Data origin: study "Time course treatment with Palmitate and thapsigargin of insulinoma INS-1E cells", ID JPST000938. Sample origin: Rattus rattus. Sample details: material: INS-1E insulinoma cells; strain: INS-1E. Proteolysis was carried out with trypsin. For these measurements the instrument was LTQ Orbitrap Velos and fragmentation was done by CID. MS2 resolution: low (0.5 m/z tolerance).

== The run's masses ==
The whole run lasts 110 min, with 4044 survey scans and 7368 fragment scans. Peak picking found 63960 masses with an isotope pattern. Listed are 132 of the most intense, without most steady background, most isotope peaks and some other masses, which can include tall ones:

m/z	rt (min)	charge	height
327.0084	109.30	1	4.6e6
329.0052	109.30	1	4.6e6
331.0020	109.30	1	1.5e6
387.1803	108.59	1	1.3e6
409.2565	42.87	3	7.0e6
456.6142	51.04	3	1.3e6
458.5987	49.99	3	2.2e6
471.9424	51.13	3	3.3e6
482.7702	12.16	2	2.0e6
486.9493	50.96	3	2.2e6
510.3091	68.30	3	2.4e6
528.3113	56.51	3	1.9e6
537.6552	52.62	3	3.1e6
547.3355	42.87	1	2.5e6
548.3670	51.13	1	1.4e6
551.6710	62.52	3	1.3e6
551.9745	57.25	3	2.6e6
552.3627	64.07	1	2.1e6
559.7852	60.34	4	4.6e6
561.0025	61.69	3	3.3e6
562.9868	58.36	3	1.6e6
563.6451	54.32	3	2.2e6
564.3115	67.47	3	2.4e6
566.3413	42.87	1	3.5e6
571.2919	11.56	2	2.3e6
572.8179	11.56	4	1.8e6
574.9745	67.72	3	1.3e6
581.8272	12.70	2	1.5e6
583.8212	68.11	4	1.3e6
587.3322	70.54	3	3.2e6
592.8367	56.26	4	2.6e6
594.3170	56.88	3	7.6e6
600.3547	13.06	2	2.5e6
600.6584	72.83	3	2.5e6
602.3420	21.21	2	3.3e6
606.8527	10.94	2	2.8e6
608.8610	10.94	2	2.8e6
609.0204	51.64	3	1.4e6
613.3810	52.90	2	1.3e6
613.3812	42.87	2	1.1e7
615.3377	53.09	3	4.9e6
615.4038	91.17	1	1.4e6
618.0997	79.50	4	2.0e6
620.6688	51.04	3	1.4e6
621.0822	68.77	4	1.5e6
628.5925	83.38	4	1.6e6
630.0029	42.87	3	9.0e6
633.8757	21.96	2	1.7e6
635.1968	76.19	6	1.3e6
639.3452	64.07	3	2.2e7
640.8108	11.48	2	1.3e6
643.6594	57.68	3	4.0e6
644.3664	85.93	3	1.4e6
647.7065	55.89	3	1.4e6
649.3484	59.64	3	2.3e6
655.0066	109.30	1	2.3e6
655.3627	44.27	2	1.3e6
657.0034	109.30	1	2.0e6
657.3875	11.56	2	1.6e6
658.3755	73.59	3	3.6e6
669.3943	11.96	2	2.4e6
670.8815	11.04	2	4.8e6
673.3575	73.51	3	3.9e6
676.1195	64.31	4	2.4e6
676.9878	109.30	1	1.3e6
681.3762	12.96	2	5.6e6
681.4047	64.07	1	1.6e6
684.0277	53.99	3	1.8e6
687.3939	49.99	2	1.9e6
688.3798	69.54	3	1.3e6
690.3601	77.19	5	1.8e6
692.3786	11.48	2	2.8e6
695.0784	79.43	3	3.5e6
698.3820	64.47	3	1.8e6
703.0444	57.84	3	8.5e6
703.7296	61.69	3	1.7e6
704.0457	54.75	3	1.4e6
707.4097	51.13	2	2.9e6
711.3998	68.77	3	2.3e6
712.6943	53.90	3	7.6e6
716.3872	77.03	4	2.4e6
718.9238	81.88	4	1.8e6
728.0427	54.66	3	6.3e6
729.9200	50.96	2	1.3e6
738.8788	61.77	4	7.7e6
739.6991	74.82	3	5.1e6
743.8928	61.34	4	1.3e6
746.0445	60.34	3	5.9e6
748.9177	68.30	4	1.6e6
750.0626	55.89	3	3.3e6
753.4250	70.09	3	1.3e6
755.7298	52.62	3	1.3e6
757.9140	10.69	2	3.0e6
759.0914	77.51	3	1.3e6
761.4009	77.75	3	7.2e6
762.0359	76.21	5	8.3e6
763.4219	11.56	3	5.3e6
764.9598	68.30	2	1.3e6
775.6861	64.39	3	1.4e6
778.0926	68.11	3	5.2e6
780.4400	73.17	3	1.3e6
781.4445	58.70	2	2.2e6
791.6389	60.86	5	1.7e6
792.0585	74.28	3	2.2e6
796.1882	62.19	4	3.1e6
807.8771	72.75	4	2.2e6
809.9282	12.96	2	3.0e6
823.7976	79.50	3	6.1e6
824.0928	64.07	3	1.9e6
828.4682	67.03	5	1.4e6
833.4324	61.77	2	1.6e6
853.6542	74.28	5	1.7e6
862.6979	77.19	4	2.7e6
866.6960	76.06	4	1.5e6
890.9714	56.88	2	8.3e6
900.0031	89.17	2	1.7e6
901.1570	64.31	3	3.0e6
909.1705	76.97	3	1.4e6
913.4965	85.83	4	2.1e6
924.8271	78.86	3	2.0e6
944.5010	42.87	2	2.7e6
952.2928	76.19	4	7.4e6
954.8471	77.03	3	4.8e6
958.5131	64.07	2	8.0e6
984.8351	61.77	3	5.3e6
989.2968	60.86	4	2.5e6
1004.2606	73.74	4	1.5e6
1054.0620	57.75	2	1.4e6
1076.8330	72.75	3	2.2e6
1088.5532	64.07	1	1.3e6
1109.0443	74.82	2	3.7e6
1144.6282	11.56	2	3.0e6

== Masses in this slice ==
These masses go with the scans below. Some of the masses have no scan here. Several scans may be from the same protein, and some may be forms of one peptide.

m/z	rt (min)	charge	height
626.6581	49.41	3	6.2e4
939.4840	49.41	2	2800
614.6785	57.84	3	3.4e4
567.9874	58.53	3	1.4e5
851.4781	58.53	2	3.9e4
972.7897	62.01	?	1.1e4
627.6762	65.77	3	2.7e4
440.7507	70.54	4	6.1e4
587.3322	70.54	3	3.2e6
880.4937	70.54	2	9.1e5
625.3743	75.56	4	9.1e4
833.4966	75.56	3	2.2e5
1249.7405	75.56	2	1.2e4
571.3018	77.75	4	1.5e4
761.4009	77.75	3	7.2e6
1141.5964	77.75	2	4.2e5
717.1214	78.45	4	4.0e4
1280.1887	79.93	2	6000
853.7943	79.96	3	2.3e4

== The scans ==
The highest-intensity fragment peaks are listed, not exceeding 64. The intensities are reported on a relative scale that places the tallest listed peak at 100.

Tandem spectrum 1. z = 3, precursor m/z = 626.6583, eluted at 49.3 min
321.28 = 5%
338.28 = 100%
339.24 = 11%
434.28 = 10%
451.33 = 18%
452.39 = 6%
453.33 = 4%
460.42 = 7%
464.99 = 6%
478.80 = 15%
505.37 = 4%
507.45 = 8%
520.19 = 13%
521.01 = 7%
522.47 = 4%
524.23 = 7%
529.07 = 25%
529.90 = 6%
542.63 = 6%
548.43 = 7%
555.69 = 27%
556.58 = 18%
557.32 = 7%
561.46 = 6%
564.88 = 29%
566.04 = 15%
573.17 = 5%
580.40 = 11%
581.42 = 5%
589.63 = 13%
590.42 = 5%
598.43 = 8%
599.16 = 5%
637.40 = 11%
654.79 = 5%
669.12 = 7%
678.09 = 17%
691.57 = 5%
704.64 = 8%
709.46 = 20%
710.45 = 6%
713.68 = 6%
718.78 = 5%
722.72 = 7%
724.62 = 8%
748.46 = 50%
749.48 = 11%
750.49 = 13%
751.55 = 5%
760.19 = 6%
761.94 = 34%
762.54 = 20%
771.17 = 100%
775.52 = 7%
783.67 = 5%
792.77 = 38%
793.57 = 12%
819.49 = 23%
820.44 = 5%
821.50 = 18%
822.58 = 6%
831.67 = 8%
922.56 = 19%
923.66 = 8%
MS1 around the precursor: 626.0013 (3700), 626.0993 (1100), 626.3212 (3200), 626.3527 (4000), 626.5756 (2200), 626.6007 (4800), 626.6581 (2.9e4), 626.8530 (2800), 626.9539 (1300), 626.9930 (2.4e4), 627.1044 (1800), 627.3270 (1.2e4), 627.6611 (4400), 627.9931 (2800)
Top candidate: (+304.21)-EAQDAHTALLADYR [0.99]
Source protein: Uveal autoantigen with coiled-coil domains and ankyrin repeats (Uaca, A6J551, Rattus norvegicus)
Peaks accounted for:
321.28 = 5% = unknown
338.28 = 100% = y2
339.24 = 11% = unknown
434.28 = 10% = b1
451.33 = 18% = unknown
452.39 = 6% = unknown
453.33 = 4% = unknown
460.42 = 7% = unknown
464.99 = 6% = unknown
478.80 = 15% = b6²⁺
505.37 = 4% = b2
507.45 = 8% = unknown
520.19 = 13% = unknown
521.01 = 7% = unknown
522.47 = 4% = unknown
524.23 = 7% = y4
529.07 = 25% = unknown
529.90 = 6% = unknown
542.63 = 6% = unknown
548.43 = 7% = unknown
555.69 = 27% = unknown
556.58 = 18% = unknown
557.32 = 7% = unknown
561.46 = 6% = unknown
564.88 = 29% = b8²⁺
566.04 = 15% = unknown
573.17 = 5% = unknown
580.40 = 11% = unknown
581.42 = 5% = unknown
589.63 = 13% = unknown
590.42 = 5% = unknown
598.43 = 8% = unknown
599.16 = 5% = unknown
637.40 = 11% = y5
654.79 = 5% = unknown
669.12 = 7% = unknown
678.09 = 17% = b10²⁺
691.57 = 5% = unknown
704.64 = 8% = unknown
709.46 = 20% = unknown
710.45 = 6% = unknown
713.68 = 6% = unknown
718.78 = 5% = unknown
722.72 = 7% = unknown
724.62 = 8% = unknown
748.46 = 50% = b4
749.48 = 11% = b4 iso1
750.49 = 13% = y6
751.55 = 5% = y6 iso1
760.19 = 6% = unknown
761.94 = 34% = b12-H2O²⁺
762.54 = 20% = unknown
771.17 = 100% = b12²⁺
775.52 = 7% = unknown
783.67 = 5% = unknown
792.77 = 38% = unknown
793.57 = 12% = unknown
819.49 = 23% = b5
820.44 = 5% = b5 iso1
821.50 = 18% = y7
822.58 = 6% = y7 iso1
831.67 = 8% = unknown
922.56 = 19% = y8
923.66 = 8% = y8 iso1

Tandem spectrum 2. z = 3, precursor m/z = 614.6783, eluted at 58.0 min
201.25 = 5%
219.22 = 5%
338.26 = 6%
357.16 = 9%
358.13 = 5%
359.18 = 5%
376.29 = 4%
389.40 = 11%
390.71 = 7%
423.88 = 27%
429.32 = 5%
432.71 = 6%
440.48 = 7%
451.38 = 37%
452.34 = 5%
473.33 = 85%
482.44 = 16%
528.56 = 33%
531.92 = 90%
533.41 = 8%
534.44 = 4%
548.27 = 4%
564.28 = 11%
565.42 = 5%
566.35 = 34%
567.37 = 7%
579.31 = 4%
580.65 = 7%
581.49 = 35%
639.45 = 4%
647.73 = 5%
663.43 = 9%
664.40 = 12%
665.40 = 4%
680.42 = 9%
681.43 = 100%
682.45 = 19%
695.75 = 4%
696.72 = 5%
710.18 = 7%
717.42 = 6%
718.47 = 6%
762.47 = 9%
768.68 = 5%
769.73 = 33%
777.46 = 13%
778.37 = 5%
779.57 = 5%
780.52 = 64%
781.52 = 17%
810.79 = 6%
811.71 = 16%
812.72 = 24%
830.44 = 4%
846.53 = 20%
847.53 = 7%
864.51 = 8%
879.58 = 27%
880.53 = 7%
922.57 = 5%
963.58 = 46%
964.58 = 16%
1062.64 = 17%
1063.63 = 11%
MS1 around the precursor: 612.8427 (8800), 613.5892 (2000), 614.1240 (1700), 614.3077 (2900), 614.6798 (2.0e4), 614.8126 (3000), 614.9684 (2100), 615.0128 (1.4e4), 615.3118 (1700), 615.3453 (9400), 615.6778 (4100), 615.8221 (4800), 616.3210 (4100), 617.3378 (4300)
Top candidate: (+304.21)-AC(+57.02)QLSVVVDDK(+304.21) [0.99]
Source protein: DNA (cytosine-5)-methyltransferase 1 (Dnmt1, Q9Z330, Rattus norvegicus)
Peaks accounted for:
201.25 = 5% = unknown
219.22 = 5% = unknown
338.26 = 6% = unknown
357.16 = 9% = unknown
358.13 = 5% = unknown
359.18 = 5% = unknown
376.29 = 4% = b1
389.40 = 11% = b4²⁺
390.71 = 7% = unknown
423.88 = 27% = b5-H2O²⁺
429.32 = 5% = unknown
432.71 = 6% = unknown
440.48 = 7% = y5²⁺
451.38 = 37% = y1
452.34 = 5% = y1 iso1
473.33 = 85% = b6-H2O²⁺
482.44 = 16% = b6²⁺
528.56 = 33% = unknown
531.92 = 90% = b7²⁺
533.41 = 8% = y7²⁺
534.44 = 4% = unknown
548.27 = 4% = unknown
564.28 = 11% = unknown
565.42 = 5% = unknown
566.35 = 34% = y2
567.37 = 7% = y2 iso1
579.31 = 4% = unknown
580.65 = 7% = unknown
581.49 = 35% = b8²⁺
639.45 = 4% = unknown
647.73 = 5% = unknown
663.43 = 9% = y3-H2O
664.40 = 12% = b3
665.40 = 4% = b3 iso1
680.42 = 9% = unknown
681.43 = 100% = y3
682.45 = 19% = y3 iso1
695.75 = 4% = unknown
696.72 = 5% = unknown
710.18 = 7% = unknown
717.42 = 6% = unknown
718.47 = 6% = unknown
762.47 = 9% = y4-H2O
768.68 = 5% = unknown
769.73 = 33% = unknown
777.46 = 13% = b4
778.37 = 5% = b4 iso1
779.57 = 5% = unknown
780.52 = 64% = y4
781.52 = 17% = y4 iso1
810.79 = 6% = unknown
811.71 = 16% = unknown
812.72 = 24% = unknown
830.44 = 4% = unknown
846.53 = 20% = b5-H2O
847.53 = 7% = unknown
864.51 = 8% = b5
879.58 = 27% = y5
880.53 = 7% = y5 iso1
922.57 = 5% = unknown
963.58 = 46% = b6
964.58 = 16% = b6 iso1
1062.64 = 17% = b7
1063.63 = 11% = b7 iso1

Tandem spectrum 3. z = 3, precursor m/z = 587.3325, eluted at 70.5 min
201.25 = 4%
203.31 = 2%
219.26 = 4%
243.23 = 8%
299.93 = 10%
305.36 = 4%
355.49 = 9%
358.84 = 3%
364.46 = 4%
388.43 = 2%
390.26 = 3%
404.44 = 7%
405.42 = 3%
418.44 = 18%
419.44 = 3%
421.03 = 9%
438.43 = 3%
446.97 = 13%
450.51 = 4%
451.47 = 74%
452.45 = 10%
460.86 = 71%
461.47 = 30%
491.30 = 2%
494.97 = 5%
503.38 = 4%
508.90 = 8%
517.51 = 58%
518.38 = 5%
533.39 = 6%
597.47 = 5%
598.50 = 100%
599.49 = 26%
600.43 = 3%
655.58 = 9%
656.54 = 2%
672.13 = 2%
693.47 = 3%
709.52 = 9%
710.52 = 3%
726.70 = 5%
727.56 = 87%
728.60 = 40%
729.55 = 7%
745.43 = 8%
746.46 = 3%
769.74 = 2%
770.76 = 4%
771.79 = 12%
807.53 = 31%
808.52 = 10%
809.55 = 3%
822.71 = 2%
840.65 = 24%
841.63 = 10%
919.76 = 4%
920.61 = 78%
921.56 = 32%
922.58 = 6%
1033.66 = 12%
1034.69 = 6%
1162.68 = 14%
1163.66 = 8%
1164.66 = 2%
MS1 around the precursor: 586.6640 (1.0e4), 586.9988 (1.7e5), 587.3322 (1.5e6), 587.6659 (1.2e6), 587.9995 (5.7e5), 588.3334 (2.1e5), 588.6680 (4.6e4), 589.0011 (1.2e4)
Top candidate: (+304.21)-IDC(+57.02)NLLEFK(+304.21) [0.99]
Source protein: V-type proton ATPase subunit C 1 (Atp6v1c1, Q5FVI6, Rattus norvegicus)
Peaks accounted for:
201.25 = 4% = unknown
203.31 = 2% = unknown
219.26 = 4% = unknown
243.23 = 8% = unknown
299.93 = 10% = y2²⁺
305.36 = 4% = unknown
355.49 = 9% = unknown
358.84 = 3% = unknown
364.46 = 4% = y3²⁺
388.43 = 2% = unknown
390.26 = 3% = unknown
404.44 = 7% = b4²⁺
405.42 = 3% = unknown
418.44 = 18% = b1
419.44 = 3% = b1 iso1
421.03 = 9% = y4²⁺
438.43 = 3% = unknown
446.97 = 13% = unknown
450.51 = 4% = unknown
451.47 = 74% = y1
452.45 = 10% = y1 iso1
460.86 = 71% = b5²⁺
461.47 = 30% = unknown
491.30 = 2% = unknown
494.97 = 5% = unknown
503.38 = 4% = unknown
508.90 = 8% = unknown
517.51 = 58% = b6²⁺
518.38 = 5% = unknown
533.39 = 6% = b2
597.47 = 5% = unknown
598.50 = 100% = y2
599.49 = 26% = y2 iso1
600.43 = 3% = unknown
655.58 = 9% = b8²⁺
656.54 = 2% = unknown
672.13 = 2% = y8²⁺
693.47 = 3% = b3
709.52 = 9% = y3-H2O
710.52 = 3% = unknown
726.70 = 5% = unknown
727.56 = 87% = y3
728.60 = 40% = y3 iso1
729.55 = 7% = unknown
745.43 = 8% = unknown
746.46 = 3% = unknown
769.74 = 2% = unknown
770.76 = 4% = unknown
771.79 = 12% = unknown
807.53 = 31% = b4
808.52 = 10% = b4 iso1
809.55 = 3% = unknown
822.71 = 2% = unknown
840.65 = 24% = y4
841.63 = 10% = y4 iso1
919.76 = 4% = unknown
920.61 = 78% = b5
921.56 = 32% = b5 iso1
922.58 = 6% = unknown
1033.66 = 12% = b6
1034.69 = 6% = b6 iso1
1162.68 = 14% = b7
1163.66 = 8% = b7 iso1
1164.66 = 2% = unknown

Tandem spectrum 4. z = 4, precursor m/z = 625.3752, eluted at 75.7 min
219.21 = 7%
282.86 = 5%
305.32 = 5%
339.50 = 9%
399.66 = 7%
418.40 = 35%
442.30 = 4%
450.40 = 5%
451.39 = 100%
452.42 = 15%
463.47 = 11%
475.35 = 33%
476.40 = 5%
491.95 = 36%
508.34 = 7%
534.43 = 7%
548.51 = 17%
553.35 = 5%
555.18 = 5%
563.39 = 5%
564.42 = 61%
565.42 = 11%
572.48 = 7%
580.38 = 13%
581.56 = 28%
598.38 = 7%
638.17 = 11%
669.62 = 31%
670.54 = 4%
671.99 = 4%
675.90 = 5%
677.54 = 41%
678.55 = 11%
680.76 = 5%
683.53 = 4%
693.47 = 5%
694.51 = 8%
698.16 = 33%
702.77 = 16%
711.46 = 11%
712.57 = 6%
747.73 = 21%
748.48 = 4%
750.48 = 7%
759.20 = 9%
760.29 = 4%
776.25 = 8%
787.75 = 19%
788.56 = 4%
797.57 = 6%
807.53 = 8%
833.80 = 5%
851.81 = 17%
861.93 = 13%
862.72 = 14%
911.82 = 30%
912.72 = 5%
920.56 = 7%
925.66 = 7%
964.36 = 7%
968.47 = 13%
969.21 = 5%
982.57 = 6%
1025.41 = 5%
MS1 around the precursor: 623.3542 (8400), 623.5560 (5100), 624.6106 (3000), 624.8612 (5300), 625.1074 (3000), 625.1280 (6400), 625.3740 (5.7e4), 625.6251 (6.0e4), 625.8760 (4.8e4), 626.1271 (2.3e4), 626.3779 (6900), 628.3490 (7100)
Top candidate: (+304.21)-LGPPQQGLELGVGDGVLLK(+304.21) [0.99]
Source protein: DNA ligase 1 (Lig1, Q9JHY8, Rattus norvegicus)
Peaks accounted for:
219.21 = 7% = unknown
282.86 = 5% = y2²⁺
305.32 = 5% = unknown
339.50 = 9% = y3²⁺
399.66 = 7% = unknown
418.40 = 35% = b1
442.30 = 4% = unknown
450.40 = 5% = unknown
451.39 = 100% = y1
452.42 = 15% = y1 iso1
463.47 = 11% = b6²⁺
475.35 = 33% = b2
476.40 = 5% = b2 iso1
491.95 = 36% = b7²⁺
508.34 = 7% = unknown
534.43 = 7% = unknown
548.51 = 17% = b8²⁺
553.35 = 5% = unknown
555.18 = 5% = unknown
563.39 = 5% = unknown
564.42 = 61% = y2
565.42 = 11% = y2 iso1
572.48 = 7% = unknown
580.38 = 13% = unknown
581.56 = 28% = y9²⁺
598.38 = 7% = unknown
638.17 = 11% = y10²⁺
669.62 = 31% = b10²⁺
670.54 = 4% = unknown
671.99 = 4% = unknown
675.90 = 5% = unknown
677.54 = 41% = y3
678.55 = 11% = y3 iso1
680.76 = 5% = unknown
683.53 = 4% = unknown
693.47 = 5% = unknown
694.51 = 8% = unknown
698.16 = 33% = b11²⁺
702.77 = 16% = y11²⁺
711.46 = 11% = unknown
712.57 = 6% = unknown
747.73 = 21% = b12²⁺
748.48 = 4% = unknown
750.48 = 7% = unknown
759.20 = 9% = y12²⁺
760.29 = 4% = unknown
776.25 = 8% = b13²⁺
787.75 = 19% = y13²⁺
788.56 = 4% = unknown
797.57 = 6% = b5
807.53 = 8% = unknown
833.80 = 5% = unknown
851.81 = 17% = y14²⁺
861.93 = 13% = b15²⁺
862.72 = 14% = unknown
911.82 = 30% = b16²⁺
912.72 = 5% = unknown
920.56 = 7% = unknown
925.66 = 7% = b6
964.36 = 7% = y16²⁺
968.47 = 13% = b17²⁺
969.21 = 5% = unknown
982.57 = 6% = b7
1025.41 = 5% = unknown

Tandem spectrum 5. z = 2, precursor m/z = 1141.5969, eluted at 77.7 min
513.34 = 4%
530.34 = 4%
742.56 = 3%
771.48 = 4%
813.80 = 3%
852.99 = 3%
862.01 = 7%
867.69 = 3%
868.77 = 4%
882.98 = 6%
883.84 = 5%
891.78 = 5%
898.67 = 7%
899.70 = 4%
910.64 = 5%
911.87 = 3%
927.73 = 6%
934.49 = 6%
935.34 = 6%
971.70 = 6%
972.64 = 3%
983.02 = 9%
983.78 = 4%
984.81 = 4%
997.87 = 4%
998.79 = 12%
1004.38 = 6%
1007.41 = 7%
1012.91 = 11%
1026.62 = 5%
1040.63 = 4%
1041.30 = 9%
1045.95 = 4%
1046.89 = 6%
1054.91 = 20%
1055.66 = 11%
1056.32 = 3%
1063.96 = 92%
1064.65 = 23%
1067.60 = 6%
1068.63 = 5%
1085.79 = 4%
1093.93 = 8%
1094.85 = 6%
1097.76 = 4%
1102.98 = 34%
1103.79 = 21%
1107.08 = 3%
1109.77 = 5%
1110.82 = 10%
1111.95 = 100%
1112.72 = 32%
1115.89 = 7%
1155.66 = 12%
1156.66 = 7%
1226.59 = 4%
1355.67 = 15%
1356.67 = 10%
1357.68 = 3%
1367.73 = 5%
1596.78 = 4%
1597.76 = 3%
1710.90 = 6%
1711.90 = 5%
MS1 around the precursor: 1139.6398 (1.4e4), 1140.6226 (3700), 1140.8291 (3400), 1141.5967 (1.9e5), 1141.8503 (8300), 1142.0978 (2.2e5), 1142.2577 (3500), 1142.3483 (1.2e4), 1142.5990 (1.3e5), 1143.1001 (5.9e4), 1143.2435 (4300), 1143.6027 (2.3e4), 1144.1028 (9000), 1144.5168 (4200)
Top candidate: (+42.01)-SELEQLRQEAEQLRNQIR [0.99]
Source protein: Guanine nucleotide-binding protein G(I)/G(S)/G(T) subunit beta-2 (Gnb2, P54313, Rattus norvegicus)
Peaks accounted for:
513.34 = 4% = y4-NH3
530.34 = 4% = y4
742.56 = 3% = unknown
771.48 = 4% = unknown
813.80 = 3% = unknown
852.99 = 3% = unknown
862.01 = 7% = unknown
867.69 = 3% = unknown
868.77 = 4% = unknown
882.98 = 6% = unknown
883.84 = 5% = unknown
891.78 = 5% = y14²⁺
898.67 = 7% = b7
899.70 = 4% = b7 iso1
910.64 = 5% = y7-NH3
911.87 = 3% = unknown
927.73 = 6% = y7
934.49 = 6% = unknown
935.34 = 6% = unknown
971.70 = 6% = unknown
972.64 = 3% = unknown
983.02 = 9% = unknown
983.78 = 4% = unknown
984.81 = 4% = unknown
997.87 = 4% = unknown
998.79 = 12% = unknown
1004.38 = 6% = unknown
1007.41 = 7% = unknown
1012.91 = 11% = y16²⁺
1026.62 = 5% = b8
1040.63 = 4% = unknown
1041.30 = 9% = unknown
1045.95 = 4% = unknown
1046.89 = 6% = unknown
1054.91 = 20% = b17²⁺
1055.66 = 11% = unknown
1056.32 = 3% = unknown
1063.96 = 92% = unknown
1064.65 = 23% = unknown
1067.60 = 6% = unknown
1068.63 = 5% = unknown
1085.79 = 4% = unknown
1093.93 = 8% = unknown
1094.85 = 6% = unknown
1097.76 = 4% = unknown
1102.98 = 34% = unknown
1103.79 = 21% = unknown
1107.08 = 3% = unknown
1109.77 = 5% = y9-H2O
1110.82 = 10% = y9-NH3
1111.95 = 100% = unknown
1112.72 = 32% = unknown
1115.89 = 7% = unknown
1155.66 = 12% = b9
1156.66 = 7% = b9 iso1
1226.59 = 4% = b10
1355.67 = 15% = b11
1356.67 = 10% = b11 iso1
1357.68 = 3% = unknown
1367.73 = 5% = y11-NH3
1596.78 = 4% = b13
1597.76 = 3% = b13 iso1
1710.90 = 6% = unknown
1711.90 = 5% = unknown

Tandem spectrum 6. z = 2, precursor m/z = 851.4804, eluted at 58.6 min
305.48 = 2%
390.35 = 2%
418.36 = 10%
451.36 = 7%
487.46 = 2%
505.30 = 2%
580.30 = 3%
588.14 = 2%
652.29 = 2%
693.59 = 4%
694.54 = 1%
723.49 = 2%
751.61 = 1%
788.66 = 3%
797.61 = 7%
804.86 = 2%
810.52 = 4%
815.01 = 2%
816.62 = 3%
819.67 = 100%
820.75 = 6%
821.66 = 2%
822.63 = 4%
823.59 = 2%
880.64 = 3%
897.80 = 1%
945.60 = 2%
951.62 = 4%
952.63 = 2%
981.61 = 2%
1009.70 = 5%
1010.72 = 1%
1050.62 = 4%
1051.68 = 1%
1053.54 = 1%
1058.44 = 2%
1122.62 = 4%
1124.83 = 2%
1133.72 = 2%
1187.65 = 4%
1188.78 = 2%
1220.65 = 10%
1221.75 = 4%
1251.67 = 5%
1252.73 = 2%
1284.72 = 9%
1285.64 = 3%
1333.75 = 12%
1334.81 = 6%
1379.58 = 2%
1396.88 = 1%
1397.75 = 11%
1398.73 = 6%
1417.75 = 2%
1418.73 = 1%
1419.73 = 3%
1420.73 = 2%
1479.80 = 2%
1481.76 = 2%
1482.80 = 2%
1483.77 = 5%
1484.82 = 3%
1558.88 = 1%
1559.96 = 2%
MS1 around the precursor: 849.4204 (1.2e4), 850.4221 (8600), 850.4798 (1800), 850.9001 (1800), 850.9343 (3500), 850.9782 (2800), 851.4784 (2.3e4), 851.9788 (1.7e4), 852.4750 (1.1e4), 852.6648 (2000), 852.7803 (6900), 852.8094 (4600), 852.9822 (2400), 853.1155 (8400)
Top candidate: (+304.21)-ISM(+15.99)VEELEK(+304.21) [0.99]
Source protein: Lysine--tRNA ligase (Kars1, Q5XIM7, Rattus norvegicus)
Peaks accounted for:
305.48 = 2% = unknown
390.35 = 2% = unknown
418.36 = 10% = b1
451.36 = 7% = y1
487.46 = 2% = unknown
505.30 = 2% = unknown
580.30 = 3% = y2
588.14 = 2% = unknown
652.29 = 2% = unknown
693.59 = 4% = y3
694.54 = 1% = y3 iso1
723.49 = 2% = unknown
751.61 = 1% = unknown
788.66 = 3% = unknown
797.61 = 7% = unknown
804.86 = 2% = unknown
810.52 = 4% = unknown
815.01 = 2% = unknown
816.62 = 3% = unknown
819.67 = 100% = unknown
820.75 = 6% = unknown
821.66 = 2% = unknown
822.63 = 4% = y4
823.59 = 2% = y4 iso1
880.64 = 3% = b5
897.80 = 1% = unknown
945.60 = 2% = unknown
951.62 = 4% = y5
952.63 = 2% = y5 iso1
981.61 = 2% = unknown
1009.70 = 5% = b6
1010.72 = 1% = b6 iso1
1050.62 = 4% = y6
1051.68 = 1% = y6 iso1
1053.54 = 1% = unknown
1058.44 = 2% = unknown
1122.62 = 4% = b7
1124.83 = 2% = unknown
1133.72 = 2% = unknown
1187.65 = 4% = unknown
1188.78 = 2% = unknown
1220.65 = 10% = unknown
1221.75 = 4% = unknown
1251.67 = 5% = b8
1252.73 = 2% = b8 iso1
1284.72 = 9% = y8
1285.64 = 3% = y8 iso1
1333.75 = 12% = unknown
1334.81 = 6% = unknown
1379.58 = 2% = unknown
1396.88 = 1% = unknown
1397.75 = 11% = unknown
1398.73 = 6% = unknown
1417.75 = 2% = unknown
1418.73 = 1% = unknown
1419.73 = 3% = unknown
1420.73 = 2% = unknown
1479.80 = 2% = unknown
1481.76 = 2% = unknown
1482.80 = 2% = unknown
1483.77 = 5% = unknown
1484.82 = 3% = unknown
1558.88 = 1% = unknown
1559.96 = 2% = unknown

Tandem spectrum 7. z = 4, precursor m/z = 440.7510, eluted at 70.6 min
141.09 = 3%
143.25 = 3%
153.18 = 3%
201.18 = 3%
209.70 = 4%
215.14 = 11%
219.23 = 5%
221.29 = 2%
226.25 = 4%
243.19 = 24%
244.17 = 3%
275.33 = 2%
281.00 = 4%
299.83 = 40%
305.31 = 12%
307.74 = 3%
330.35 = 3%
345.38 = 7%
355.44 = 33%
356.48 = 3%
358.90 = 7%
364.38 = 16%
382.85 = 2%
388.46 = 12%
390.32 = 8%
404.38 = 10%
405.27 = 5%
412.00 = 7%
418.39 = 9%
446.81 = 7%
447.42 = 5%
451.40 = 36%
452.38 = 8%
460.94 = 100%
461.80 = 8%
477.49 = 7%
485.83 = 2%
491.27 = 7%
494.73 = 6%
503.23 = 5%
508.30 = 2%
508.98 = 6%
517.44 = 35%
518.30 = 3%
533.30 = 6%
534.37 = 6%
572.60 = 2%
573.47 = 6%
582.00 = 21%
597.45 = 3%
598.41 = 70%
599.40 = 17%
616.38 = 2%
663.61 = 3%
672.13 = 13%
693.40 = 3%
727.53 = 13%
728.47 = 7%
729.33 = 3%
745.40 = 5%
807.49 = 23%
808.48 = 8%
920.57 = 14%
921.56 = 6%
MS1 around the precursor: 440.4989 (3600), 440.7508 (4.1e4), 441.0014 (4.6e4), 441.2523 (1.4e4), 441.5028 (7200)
Same neutral mass as scan 3, at another charge and at about the same time. Recurring here: that scan's b5²⁺, b6²⁺, y1, y2, y2²⁺, y3, y3²⁺ and y8²⁺.
Top candidate: (+304.21)-IDC(+57.02)NLLEFK(+304.21) [0.99]
Source protein: V-type proton ATPase subunit C 1 (Atp6v1c1, Q5FVI6, Rattus norvegicus)
Peaks accounted for:
141.09 = 3% = unknown
143.25 = 3% = unknown
153.18 = 3% = unknown
201.18 = 3% = unknown
209.70 = 4% = unknown
215.14 = 11% = unknown
219.23 = 5% = unknown
221.29 = 2% = unknown
226.25 = 4% = y1²⁺
243.19 = 24% = unknown
244.17 = 3% = unknown
275.33 = 2% = unknown
281.00 = 4% = unknown
299.83 = 40% = y2²⁺
305.31 = 12% = unknown
307.74 = 3% = unknown
330.35 = 3% = unknown
345.38 = 7% = unknown
355.44 = 33% = unknown
356.48 = 3% = unknown
358.90 = 7% = unknown
364.38 = 16% = y3²⁺
382.85 = 2% = unknown
388.46 = 12% = unknown
390.32 = 8% = a1
404.38 = 10% = b4²⁺
405.27 = 5% = unknown
412.00 = 7% = unknown
418.39 = 9% = b1
446.81 = 7% = unknown
447.42 = 5% = unknown
451.40 = 36% = y1
452.38 = 8% = y1 iso1
460.94 = 100% = b5²⁺
461.80 = 8% = unknown
477.49 = 7% = y5²⁺
485.83 = 2% = unknown
491.27 = 7% = unknown
494.73 = 6% = unknown
503.23 = 5% = unknown
508.30 = 2% = unknown
508.98 = 6% = unknown
517.44 = 35% = b6²⁺
518.30 = 3% = unknown
533.30 = 6% = b2
534.37 = 6% = y6²⁺
572.60 = 2% = unknown
573.47 = 6% = unknown
582.00 = 21% = b7²⁺
597.45 = 3% = unknown
598.41 = 70% = y2
599.40 = 17% = y2 iso1
616.38 = 2% = unknown
663.61 = 3% = unknown
672.13 = 13% = y8²⁺
693.40 = 3% = b3
727.53 = 13% = y3
728.47 = 7% = y3 iso1
729.33 = 3% = unknown
745.40 = 5% = unknown
807.49 = 23% = b4
808.48 = 8% = b4 iso1
920.57 = 14% = b5
921.56 = 6% = b5 iso1

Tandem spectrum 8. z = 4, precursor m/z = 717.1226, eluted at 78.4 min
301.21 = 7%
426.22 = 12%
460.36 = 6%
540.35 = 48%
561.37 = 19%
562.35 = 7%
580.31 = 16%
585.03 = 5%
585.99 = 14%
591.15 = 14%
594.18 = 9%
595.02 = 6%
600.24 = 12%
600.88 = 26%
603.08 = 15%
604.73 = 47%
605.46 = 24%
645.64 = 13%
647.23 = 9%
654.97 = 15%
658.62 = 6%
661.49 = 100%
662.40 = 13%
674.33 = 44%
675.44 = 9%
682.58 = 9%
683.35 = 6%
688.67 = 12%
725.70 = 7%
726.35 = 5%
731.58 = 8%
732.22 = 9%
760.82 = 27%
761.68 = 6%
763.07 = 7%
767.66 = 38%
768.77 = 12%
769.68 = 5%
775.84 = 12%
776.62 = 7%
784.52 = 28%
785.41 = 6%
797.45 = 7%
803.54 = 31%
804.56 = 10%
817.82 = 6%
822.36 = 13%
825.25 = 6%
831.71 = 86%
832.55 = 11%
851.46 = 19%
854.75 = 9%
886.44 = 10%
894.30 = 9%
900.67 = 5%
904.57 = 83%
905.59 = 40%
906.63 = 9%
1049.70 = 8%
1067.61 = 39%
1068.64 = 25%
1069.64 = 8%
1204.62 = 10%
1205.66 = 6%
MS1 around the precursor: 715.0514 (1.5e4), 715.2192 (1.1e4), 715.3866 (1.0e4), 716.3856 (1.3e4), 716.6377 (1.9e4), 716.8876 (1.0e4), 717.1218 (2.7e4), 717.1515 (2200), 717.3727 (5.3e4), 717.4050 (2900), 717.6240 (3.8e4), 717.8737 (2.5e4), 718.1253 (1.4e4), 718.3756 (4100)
Top candidate: (+304.21)-C(+57.02)DRDLDELIVQHYTELTTAIR [0.99]
Source protein: Exocyst complex component 4 (Exoc4, Q62824, Rattus norvegicus)
Peaks accounted for:
301.21 = 7% = unknown
426.22 = 12% = b4²⁺
460.36 = 6% = y4
540.35 = 48% = b6²⁺
561.37 = 19% = y5
562.35 = 7% = unknown
580.31 = 16% = b2
585.03 = 5% = unknown
585.99 = 14% = unknown
591.15 = 14% = unknown
594.18 = 9% = unknown
595.02 = 6% = unknown
600.24 = 12% = unknown
600.88 = 26% = unknown
603.08 = 15% = y10²⁺
604.73 = 47% = b7²⁺
605.46 = 24% = unknown
645.64 = 13% = unknown
647.23 = 9% = unknown
654.97 = 15% = b13³⁺
658.62 = 6% = unknown
661.49 = 100% = b8²⁺
662.40 = 13% = unknown
674.33 = 44% = y6
675.44 = 9% = y6 iso1
682.58 = 9% = unknown
683.35 = 6% = unknown
688.67 = 12% = b14³⁺
725.70 = 7% = unknown
726.35 = 5% = unknown
731.58 = 8% = b15³⁺
732.22 = 9% = unknown
760.82 = 27% = unknown
761.68 = 6% = unknown
763.07 = 7% = unknown
767.66 = 38% = b10²⁺
768.77 = 12% = unknown
769.68 = 5% = unknown
775.84 = 12% = unknown
776.62 = 7% = unknown
784.52 = 28% = unknown
785.41 = 6% = unknown
797.45 = 7% = unknown
803.54 = 31% = y7
804.56 = 10% = y7 iso1
817.82 = 6% = unknown
822.36 = 13% = unknown
825.25 = 6% = unknown
831.71 = 86% = b11²⁺
832.55 = 11% = unknown
851.46 = 19% = b4
854.75 = 9% = unknown
886.44 = 10% = y8-H2O
894.30 = 9% = y15²⁺
900.67 = 5% = unknown
904.57 = 83% = y8
905.59 = 40% = y8 iso1
906.63 = 9% = unknown
1049.70 = 8% = y9-H2O
1067.61 = 39% = y9
1068.64 = 25% = y9 iso1
1069.64 = 8% = unknown
1204.62 = 10% = y10
1205.66 = 6% = y10 iso1

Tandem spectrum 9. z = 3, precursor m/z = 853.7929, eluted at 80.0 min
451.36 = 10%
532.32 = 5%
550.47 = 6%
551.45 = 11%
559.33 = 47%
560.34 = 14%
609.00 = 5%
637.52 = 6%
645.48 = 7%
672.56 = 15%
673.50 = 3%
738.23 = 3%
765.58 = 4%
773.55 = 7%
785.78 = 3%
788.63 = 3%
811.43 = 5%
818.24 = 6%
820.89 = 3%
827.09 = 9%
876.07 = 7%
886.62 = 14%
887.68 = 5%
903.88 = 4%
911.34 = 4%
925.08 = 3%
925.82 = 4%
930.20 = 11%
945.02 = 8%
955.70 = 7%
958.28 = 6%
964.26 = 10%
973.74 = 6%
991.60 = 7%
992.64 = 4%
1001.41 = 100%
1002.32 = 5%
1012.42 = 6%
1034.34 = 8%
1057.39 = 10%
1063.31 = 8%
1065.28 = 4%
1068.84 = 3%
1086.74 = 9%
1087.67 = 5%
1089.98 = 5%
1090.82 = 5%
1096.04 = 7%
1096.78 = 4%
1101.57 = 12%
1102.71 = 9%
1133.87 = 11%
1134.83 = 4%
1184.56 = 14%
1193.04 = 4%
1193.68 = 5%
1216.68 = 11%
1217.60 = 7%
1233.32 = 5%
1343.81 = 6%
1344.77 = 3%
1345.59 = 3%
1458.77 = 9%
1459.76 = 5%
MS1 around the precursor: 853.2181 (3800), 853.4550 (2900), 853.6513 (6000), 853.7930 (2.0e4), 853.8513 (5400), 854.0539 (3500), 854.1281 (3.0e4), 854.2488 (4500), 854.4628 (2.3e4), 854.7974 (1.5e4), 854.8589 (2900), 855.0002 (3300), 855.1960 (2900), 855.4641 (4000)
Top candidate: (+304.21)-NLIQISIQEDPW(+31.99)NLPSSIR [0.85]
Source protein: Phosphatidylinositol 3,4,5-trisphosphate-dependent Rac exchanger 1 protein (Prex1, A0A8I6GLR6, Rattus norvegicus)
Peaks accounted for:
451.36 = 10% = unknown
532.32 = 5% = b2
550.47 = 6% = unknown
551.45 = 11% = y9²⁺
559.33 = 47% = y5
560.34 = 14% = y5 iso1
609.00 = 5% = y10²⁺
637.52 = 6% = unknown
645.48 = 7% = b3
672.56 = 15% = b9²⁺ or y6
673.50 = 3% = unknown
738.23 = 3% = unknown
765.58 = 4% = unknown
773.55 = 7% = b4
785.78 = 3% = unknown
788.63 = 3% = unknown
811.43 = 5% = unknown
818.24 = 6% = unknown
820.89 = 3% = unknown
827.09 = 9% = unknown
876.07 = 7% = unknown
886.62 = 14% = b5
887.68 = 5% = unknown
903.88 = 4% = unknown
911.34 = 4% = unknown
925.08 = 3% = unknown
925.82 = 4% = unknown
930.20 = 11% = unknown
945.02 = 8% = unknown
955.70 = 7% = b6-H2O
958.28 = 6% = unknown
964.26 = 10% = unknown
973.74 = 6% = b6
991.60 = 7% = unknown
992.64 = 4% = unknown
1001.41 = 100% = b14²⁺
1002.32 = 5% = unknown
1012.42 = 6% = unknown
1034.34 = 8% = unknown
1057.39 = 10% = unknown
1063.31 = 8% = unknown
1065.28 = 4% = unknown
1068.84 = 3% = unknown
1086.74 = 9% = b7
1087.67 = 5% = b7 iso1
1089.98 = 5% = unknown
1090.82 = 5% = unknown
1096.04 = 7% = unknown
1096.78 = 4% = unknown
1101.57 = 12% = y9
1102.71 = 9% = y9 iso1
1133.87 = 11% = unknown
1134.83 = 4% = unknown
1184.56 = 14% = unknown
1193.04 = 4% = unknown
1193.68 = 5% = unknown
1216.68 = 11% = y10
1217.60 = 7% = y10 iso1
1233.32 = 5% = unknown
1343.81 = 6% = b9
1344.77 = 3% = b9 iso1
1345.59 = 3% = y11
1458.77 = 9% = b10
1459.76 = 5% = b10 iso1

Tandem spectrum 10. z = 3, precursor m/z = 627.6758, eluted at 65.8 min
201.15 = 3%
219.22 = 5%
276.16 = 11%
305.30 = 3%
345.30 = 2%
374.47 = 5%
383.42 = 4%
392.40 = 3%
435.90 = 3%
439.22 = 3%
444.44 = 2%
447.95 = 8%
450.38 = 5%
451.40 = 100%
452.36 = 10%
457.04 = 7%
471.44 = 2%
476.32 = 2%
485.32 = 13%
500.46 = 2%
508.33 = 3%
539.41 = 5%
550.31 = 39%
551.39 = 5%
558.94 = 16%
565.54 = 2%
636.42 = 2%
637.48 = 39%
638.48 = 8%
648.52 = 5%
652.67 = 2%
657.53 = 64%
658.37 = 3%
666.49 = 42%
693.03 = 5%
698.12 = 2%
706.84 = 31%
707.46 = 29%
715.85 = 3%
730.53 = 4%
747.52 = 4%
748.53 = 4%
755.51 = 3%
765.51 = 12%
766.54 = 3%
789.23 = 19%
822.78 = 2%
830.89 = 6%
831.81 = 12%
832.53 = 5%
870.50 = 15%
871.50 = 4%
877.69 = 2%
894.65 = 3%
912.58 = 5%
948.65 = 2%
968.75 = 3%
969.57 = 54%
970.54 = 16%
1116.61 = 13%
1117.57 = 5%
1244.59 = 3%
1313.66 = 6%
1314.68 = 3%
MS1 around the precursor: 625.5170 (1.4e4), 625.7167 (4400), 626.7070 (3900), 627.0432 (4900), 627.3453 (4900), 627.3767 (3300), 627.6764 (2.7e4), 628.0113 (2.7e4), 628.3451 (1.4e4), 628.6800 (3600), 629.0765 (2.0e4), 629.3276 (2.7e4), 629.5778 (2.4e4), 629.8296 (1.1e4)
Top candidate: (+304.21)-SFSEDVFQSVK(+304.21) [0.99]
Source protein: Similar to A-kinase anchor protein 11 (Protein kinase A-anchoring protein 11) (PRKA11) (A kinase anchor protein 220 kDa) (AKAP 220) (HAKAP220) (Akap11, A6HTX6, Rattus norvegicus)
Peaks accounted for:
201.15 = 3% = unknown
219.22 = 5% = unknown
276.16 = 11% = y2²⁺
305.30 = 3% = unknown
345.30 = 2% = unknown
374.47 = 5% = unknown
383.42 = 4% = y4²⁺
392.40 = 3% = b1
435.90 = 3% = b5²⁺
439.22 = 3% = unknown
444.44 = 2% = unknown
447.95 = 8% = y5-H2O²⁺
450.38 = 5% = unknown
451.40 = 100% = y1
452.36 = 10% = y1 iso1
457.04 = 7% = y5²⁺
471.44 = 2% = unknown
476.32 = 2% = b6-H2O²⁺
485.32 = 13% = b6²⁺
500.46 = 2% = unknown
508.33 = 3% = unknown
539.41 = 5% = b2
550.31 = 39% = y2
551.39 = 5% = y2 iso1
558.94 = 16% = b7²⁺
565.54 = 2% = unknown
636.42 = 2% = unknown
637.48 = 39% = y3
638.48 = 8% = y3 iso1
648.52 = 5% = unknown
652.67 = 2% = unknown
657.53 = 64% = b9-H2O²⁺
658.37 = 3% = unknown
666.49 = 42% = b9²⁺
693.03 = 5% = unknown
698.12 = 2% = unknown
706.84 = 31% = b10-H2O²⁺
707.46 = 29% = unknown
715.85 = 3% = b10²⁺
730.53 = 4% = unknown
747.52 = 4% = y4-H2O
748.53 = 4% = y4-NH3
755.51 = 3% = b4
765.51 = 12% = y4
766.54 = 3% = y4 iso1
789.23 = 19% = unknown
822.78 = 2% = unknown
830.89 = 6% = unknown
831.81 = 12% = unknown
832.53 = 5% = unknown
870.50 = 15% = b5
871.50 = 4% = b5 iso1
877.69 = 2% = unknown
894.65 = 3% = unknown
912.58 = 5% = y5
948.65 = 2% = unknown
968.75 = 3% = unknown
969.57 = 54% = b6
970.54 = 16% = b6 iso1
1116.61 = 13% = b7
1117.57 = 5% = b7 iso1
1244.59 = 3% = b8
1313.66 = 6% = b9-H2O
1314.68 = 3% = unknown

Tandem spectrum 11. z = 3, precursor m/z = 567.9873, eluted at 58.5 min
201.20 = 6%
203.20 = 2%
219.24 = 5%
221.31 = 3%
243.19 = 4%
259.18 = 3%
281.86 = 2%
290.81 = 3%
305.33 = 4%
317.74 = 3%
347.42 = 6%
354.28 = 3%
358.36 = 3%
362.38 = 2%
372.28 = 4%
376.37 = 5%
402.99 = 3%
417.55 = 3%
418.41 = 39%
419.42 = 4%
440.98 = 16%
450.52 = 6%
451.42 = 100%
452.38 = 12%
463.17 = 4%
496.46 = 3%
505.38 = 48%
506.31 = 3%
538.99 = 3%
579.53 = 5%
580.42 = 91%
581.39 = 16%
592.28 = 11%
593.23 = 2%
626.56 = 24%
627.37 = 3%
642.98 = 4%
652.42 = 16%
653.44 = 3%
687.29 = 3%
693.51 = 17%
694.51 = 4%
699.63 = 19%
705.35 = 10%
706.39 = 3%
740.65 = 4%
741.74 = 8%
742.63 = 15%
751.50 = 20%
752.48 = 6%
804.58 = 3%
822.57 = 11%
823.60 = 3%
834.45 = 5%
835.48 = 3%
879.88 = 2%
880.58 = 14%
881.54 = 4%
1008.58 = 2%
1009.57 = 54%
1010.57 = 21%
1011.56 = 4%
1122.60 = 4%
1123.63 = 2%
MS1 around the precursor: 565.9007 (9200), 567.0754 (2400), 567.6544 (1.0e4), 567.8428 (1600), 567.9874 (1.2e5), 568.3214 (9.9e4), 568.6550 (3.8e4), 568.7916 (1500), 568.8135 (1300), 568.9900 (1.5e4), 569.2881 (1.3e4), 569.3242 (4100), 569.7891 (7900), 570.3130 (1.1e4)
Same neutral mass as scan 6, in a different charge state and at about the same time. The peaks in common include scan 6's b1, b5, b6, b7, y1, y2, y3 and y4.
Top candidate: (+304.21)-ISM(+15.99)VEELEK(+304.21) [0.99]
Source protein: Lysine--tRNA ligase (Kars1, Q5XIM7, Rattus norvegicus)
Peaks accounted for:
201.20 = 6% = unknown
203.20 = 2% = unknown
219.24 = 5% = unknown
221.31 = 3% = unknown
243.19 = 4% = unknown
259.18 = 3% = unknown
281.86 = 2% = unknown
290.81 = 3% = unknown
305.33 = 4% = unknown
317.74 = 3% = unknown
347.42 = 6% = unknown
354.28 = 3% = unknown
358.36 = 3% = unknown
362.38 = 2% = unknown
372.28 = 4% = unknown
376.37 = 5% = b4²⁺
402.99 = 3% = unknown
417.55 = 3% = unknown
418.41 = 39% = b1
419.42 = 4% = b1 iso1
440.98 = 16% = b5²⁺
450.52 = 6% = unknown
451.42 = 100% = y1
452.38 = 12% = y1 iso1
463.17 = 4% = unknown
496.46 = 3% = unknown
505.38 = 48% = b2 or b6²⁺
506.31 = 3% = unknown
538.99 = 3% = unknown
579.53 = 5% = unknown
580.42 = 91% = y2
581.39 = 16% = y2 iso1
592.28 = 11% = unknown
593.23 = 2% = unknown
626.56 = 24% = b8²⁺
627.37 = 3% = unknown
642.98 = 4% = y8²⁺
652.42 = 16% = b3
653.44 = 3% = b3 iso1
687.29 = 3% = unknown
693.51 = 17% = y3
694.51 = 4% = y3 iso1
699.63 = 19% = unknown
705.35 = 10% = unknown
706.39 = 3% = unknown
740.65 = 4% = unknown
741.74 = 8% = unknown
742.63 = 15% = unknown
751.50 = 20% = b4
752.48 = 6% = b4 iso1
804.58 = 3% = y4-H2O
822.57 = 11% = y4
823.60 = 3% = y4 iso1
834.45 = 5% = unknown
835.48 = 3% = unknown
879.88 = 2% = unknown
880.58 = 14% = b5
881.54 = 4% = b5 iso1
1008.58 = 2% = unknown
1009.57 = 54% = b6
1010.57 = 21% = b6 iso1
1011.56 = 4% = unknown
1122.60 = 4% = b7
1123.63 = 2% = b7 iso1

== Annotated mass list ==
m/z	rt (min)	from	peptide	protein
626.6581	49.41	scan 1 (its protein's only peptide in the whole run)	(+304.21)-EAQDAHTALLADYR	Uaca (rests on one peptide)
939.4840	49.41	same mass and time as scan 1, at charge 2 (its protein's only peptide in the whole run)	(+304.21)-EAQDAHTALLADYR	Uaca (rests on one peptide)
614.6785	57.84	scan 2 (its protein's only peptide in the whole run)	(+304.21)-AC(+57.02)QLSVVVDDK(+304.21)	Dnmt1 (rests on one peptide)
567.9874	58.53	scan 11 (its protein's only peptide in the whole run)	(+304.21)-ISM(+15.99)VEELEK(+304.21)	Kars1 (rests on one peptide)
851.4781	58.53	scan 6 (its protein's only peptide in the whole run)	(+304.21)-ISM(+15.99)VEELEK(+304.21)	Kars1 (rests on one peptide)
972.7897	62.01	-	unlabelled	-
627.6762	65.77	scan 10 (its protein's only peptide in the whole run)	(+304.21)-SFSEDVFQSVK(+304.21)	Akap11 (rests on one peptide)
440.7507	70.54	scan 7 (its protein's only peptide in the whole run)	(+304.21)-IDC(+57.02)NLLEFK(+304.21)	Atp6v1c1 (rests on one peptide)
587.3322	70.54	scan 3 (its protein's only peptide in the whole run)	(+304.21)-IDC(+57.02)NLLEFK(+304.21)	Atp6v1c1 (rests on one peptide)
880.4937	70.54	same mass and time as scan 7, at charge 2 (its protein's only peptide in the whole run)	(+304.21)-IDC(+57.02)NLLEFK(+304.21)	Atp6v1c1 (rests on one peptide)
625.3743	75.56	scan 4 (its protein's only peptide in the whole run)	(+304.21)-LGPPQQGLELGVGDGVLLK(+304.21)	Lig1 (rests on one peptide)
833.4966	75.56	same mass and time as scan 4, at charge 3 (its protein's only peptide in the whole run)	(+304.21)-LGPPQQGLELGVGDGVLLK(+304.21)	Lig1 (rests on one peptide)
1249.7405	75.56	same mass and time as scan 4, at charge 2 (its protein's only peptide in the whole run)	(+304.21)-LGPPQQGLELGVGDGVLLK(+304.21)	Lig1 (rests on one peptide)
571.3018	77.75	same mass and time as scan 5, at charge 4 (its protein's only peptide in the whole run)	(+42.01)-SELEQLRQEAEQLRNQIR	Gnb2 (rests on one peptide)
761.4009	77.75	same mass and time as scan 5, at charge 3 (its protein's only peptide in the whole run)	(+42.01)-SELEQLRQEAEQLRNQIR	Gnb2 (rests on one peptide)
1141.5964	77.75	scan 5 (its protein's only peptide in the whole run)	(+42.01)-SELEQLRQEAEQLRNQIR	Gnb2 (rests on one peptide)
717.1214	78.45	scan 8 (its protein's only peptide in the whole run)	(+304.21)-C(+57.02)DRDLDELIVQHYTELTTAIR	Exoc4 (rests on one peptide)
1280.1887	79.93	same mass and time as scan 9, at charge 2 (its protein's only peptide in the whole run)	(+304.21)-NLIQISIQEDPW(+31.99)NLPSSIR	Prex1 (rests on one peptide)
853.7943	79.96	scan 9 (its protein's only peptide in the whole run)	(+304.21)-NLIQISIQEDPW(+31.99)NLPSSIR	Prex1 (rests on one peptide)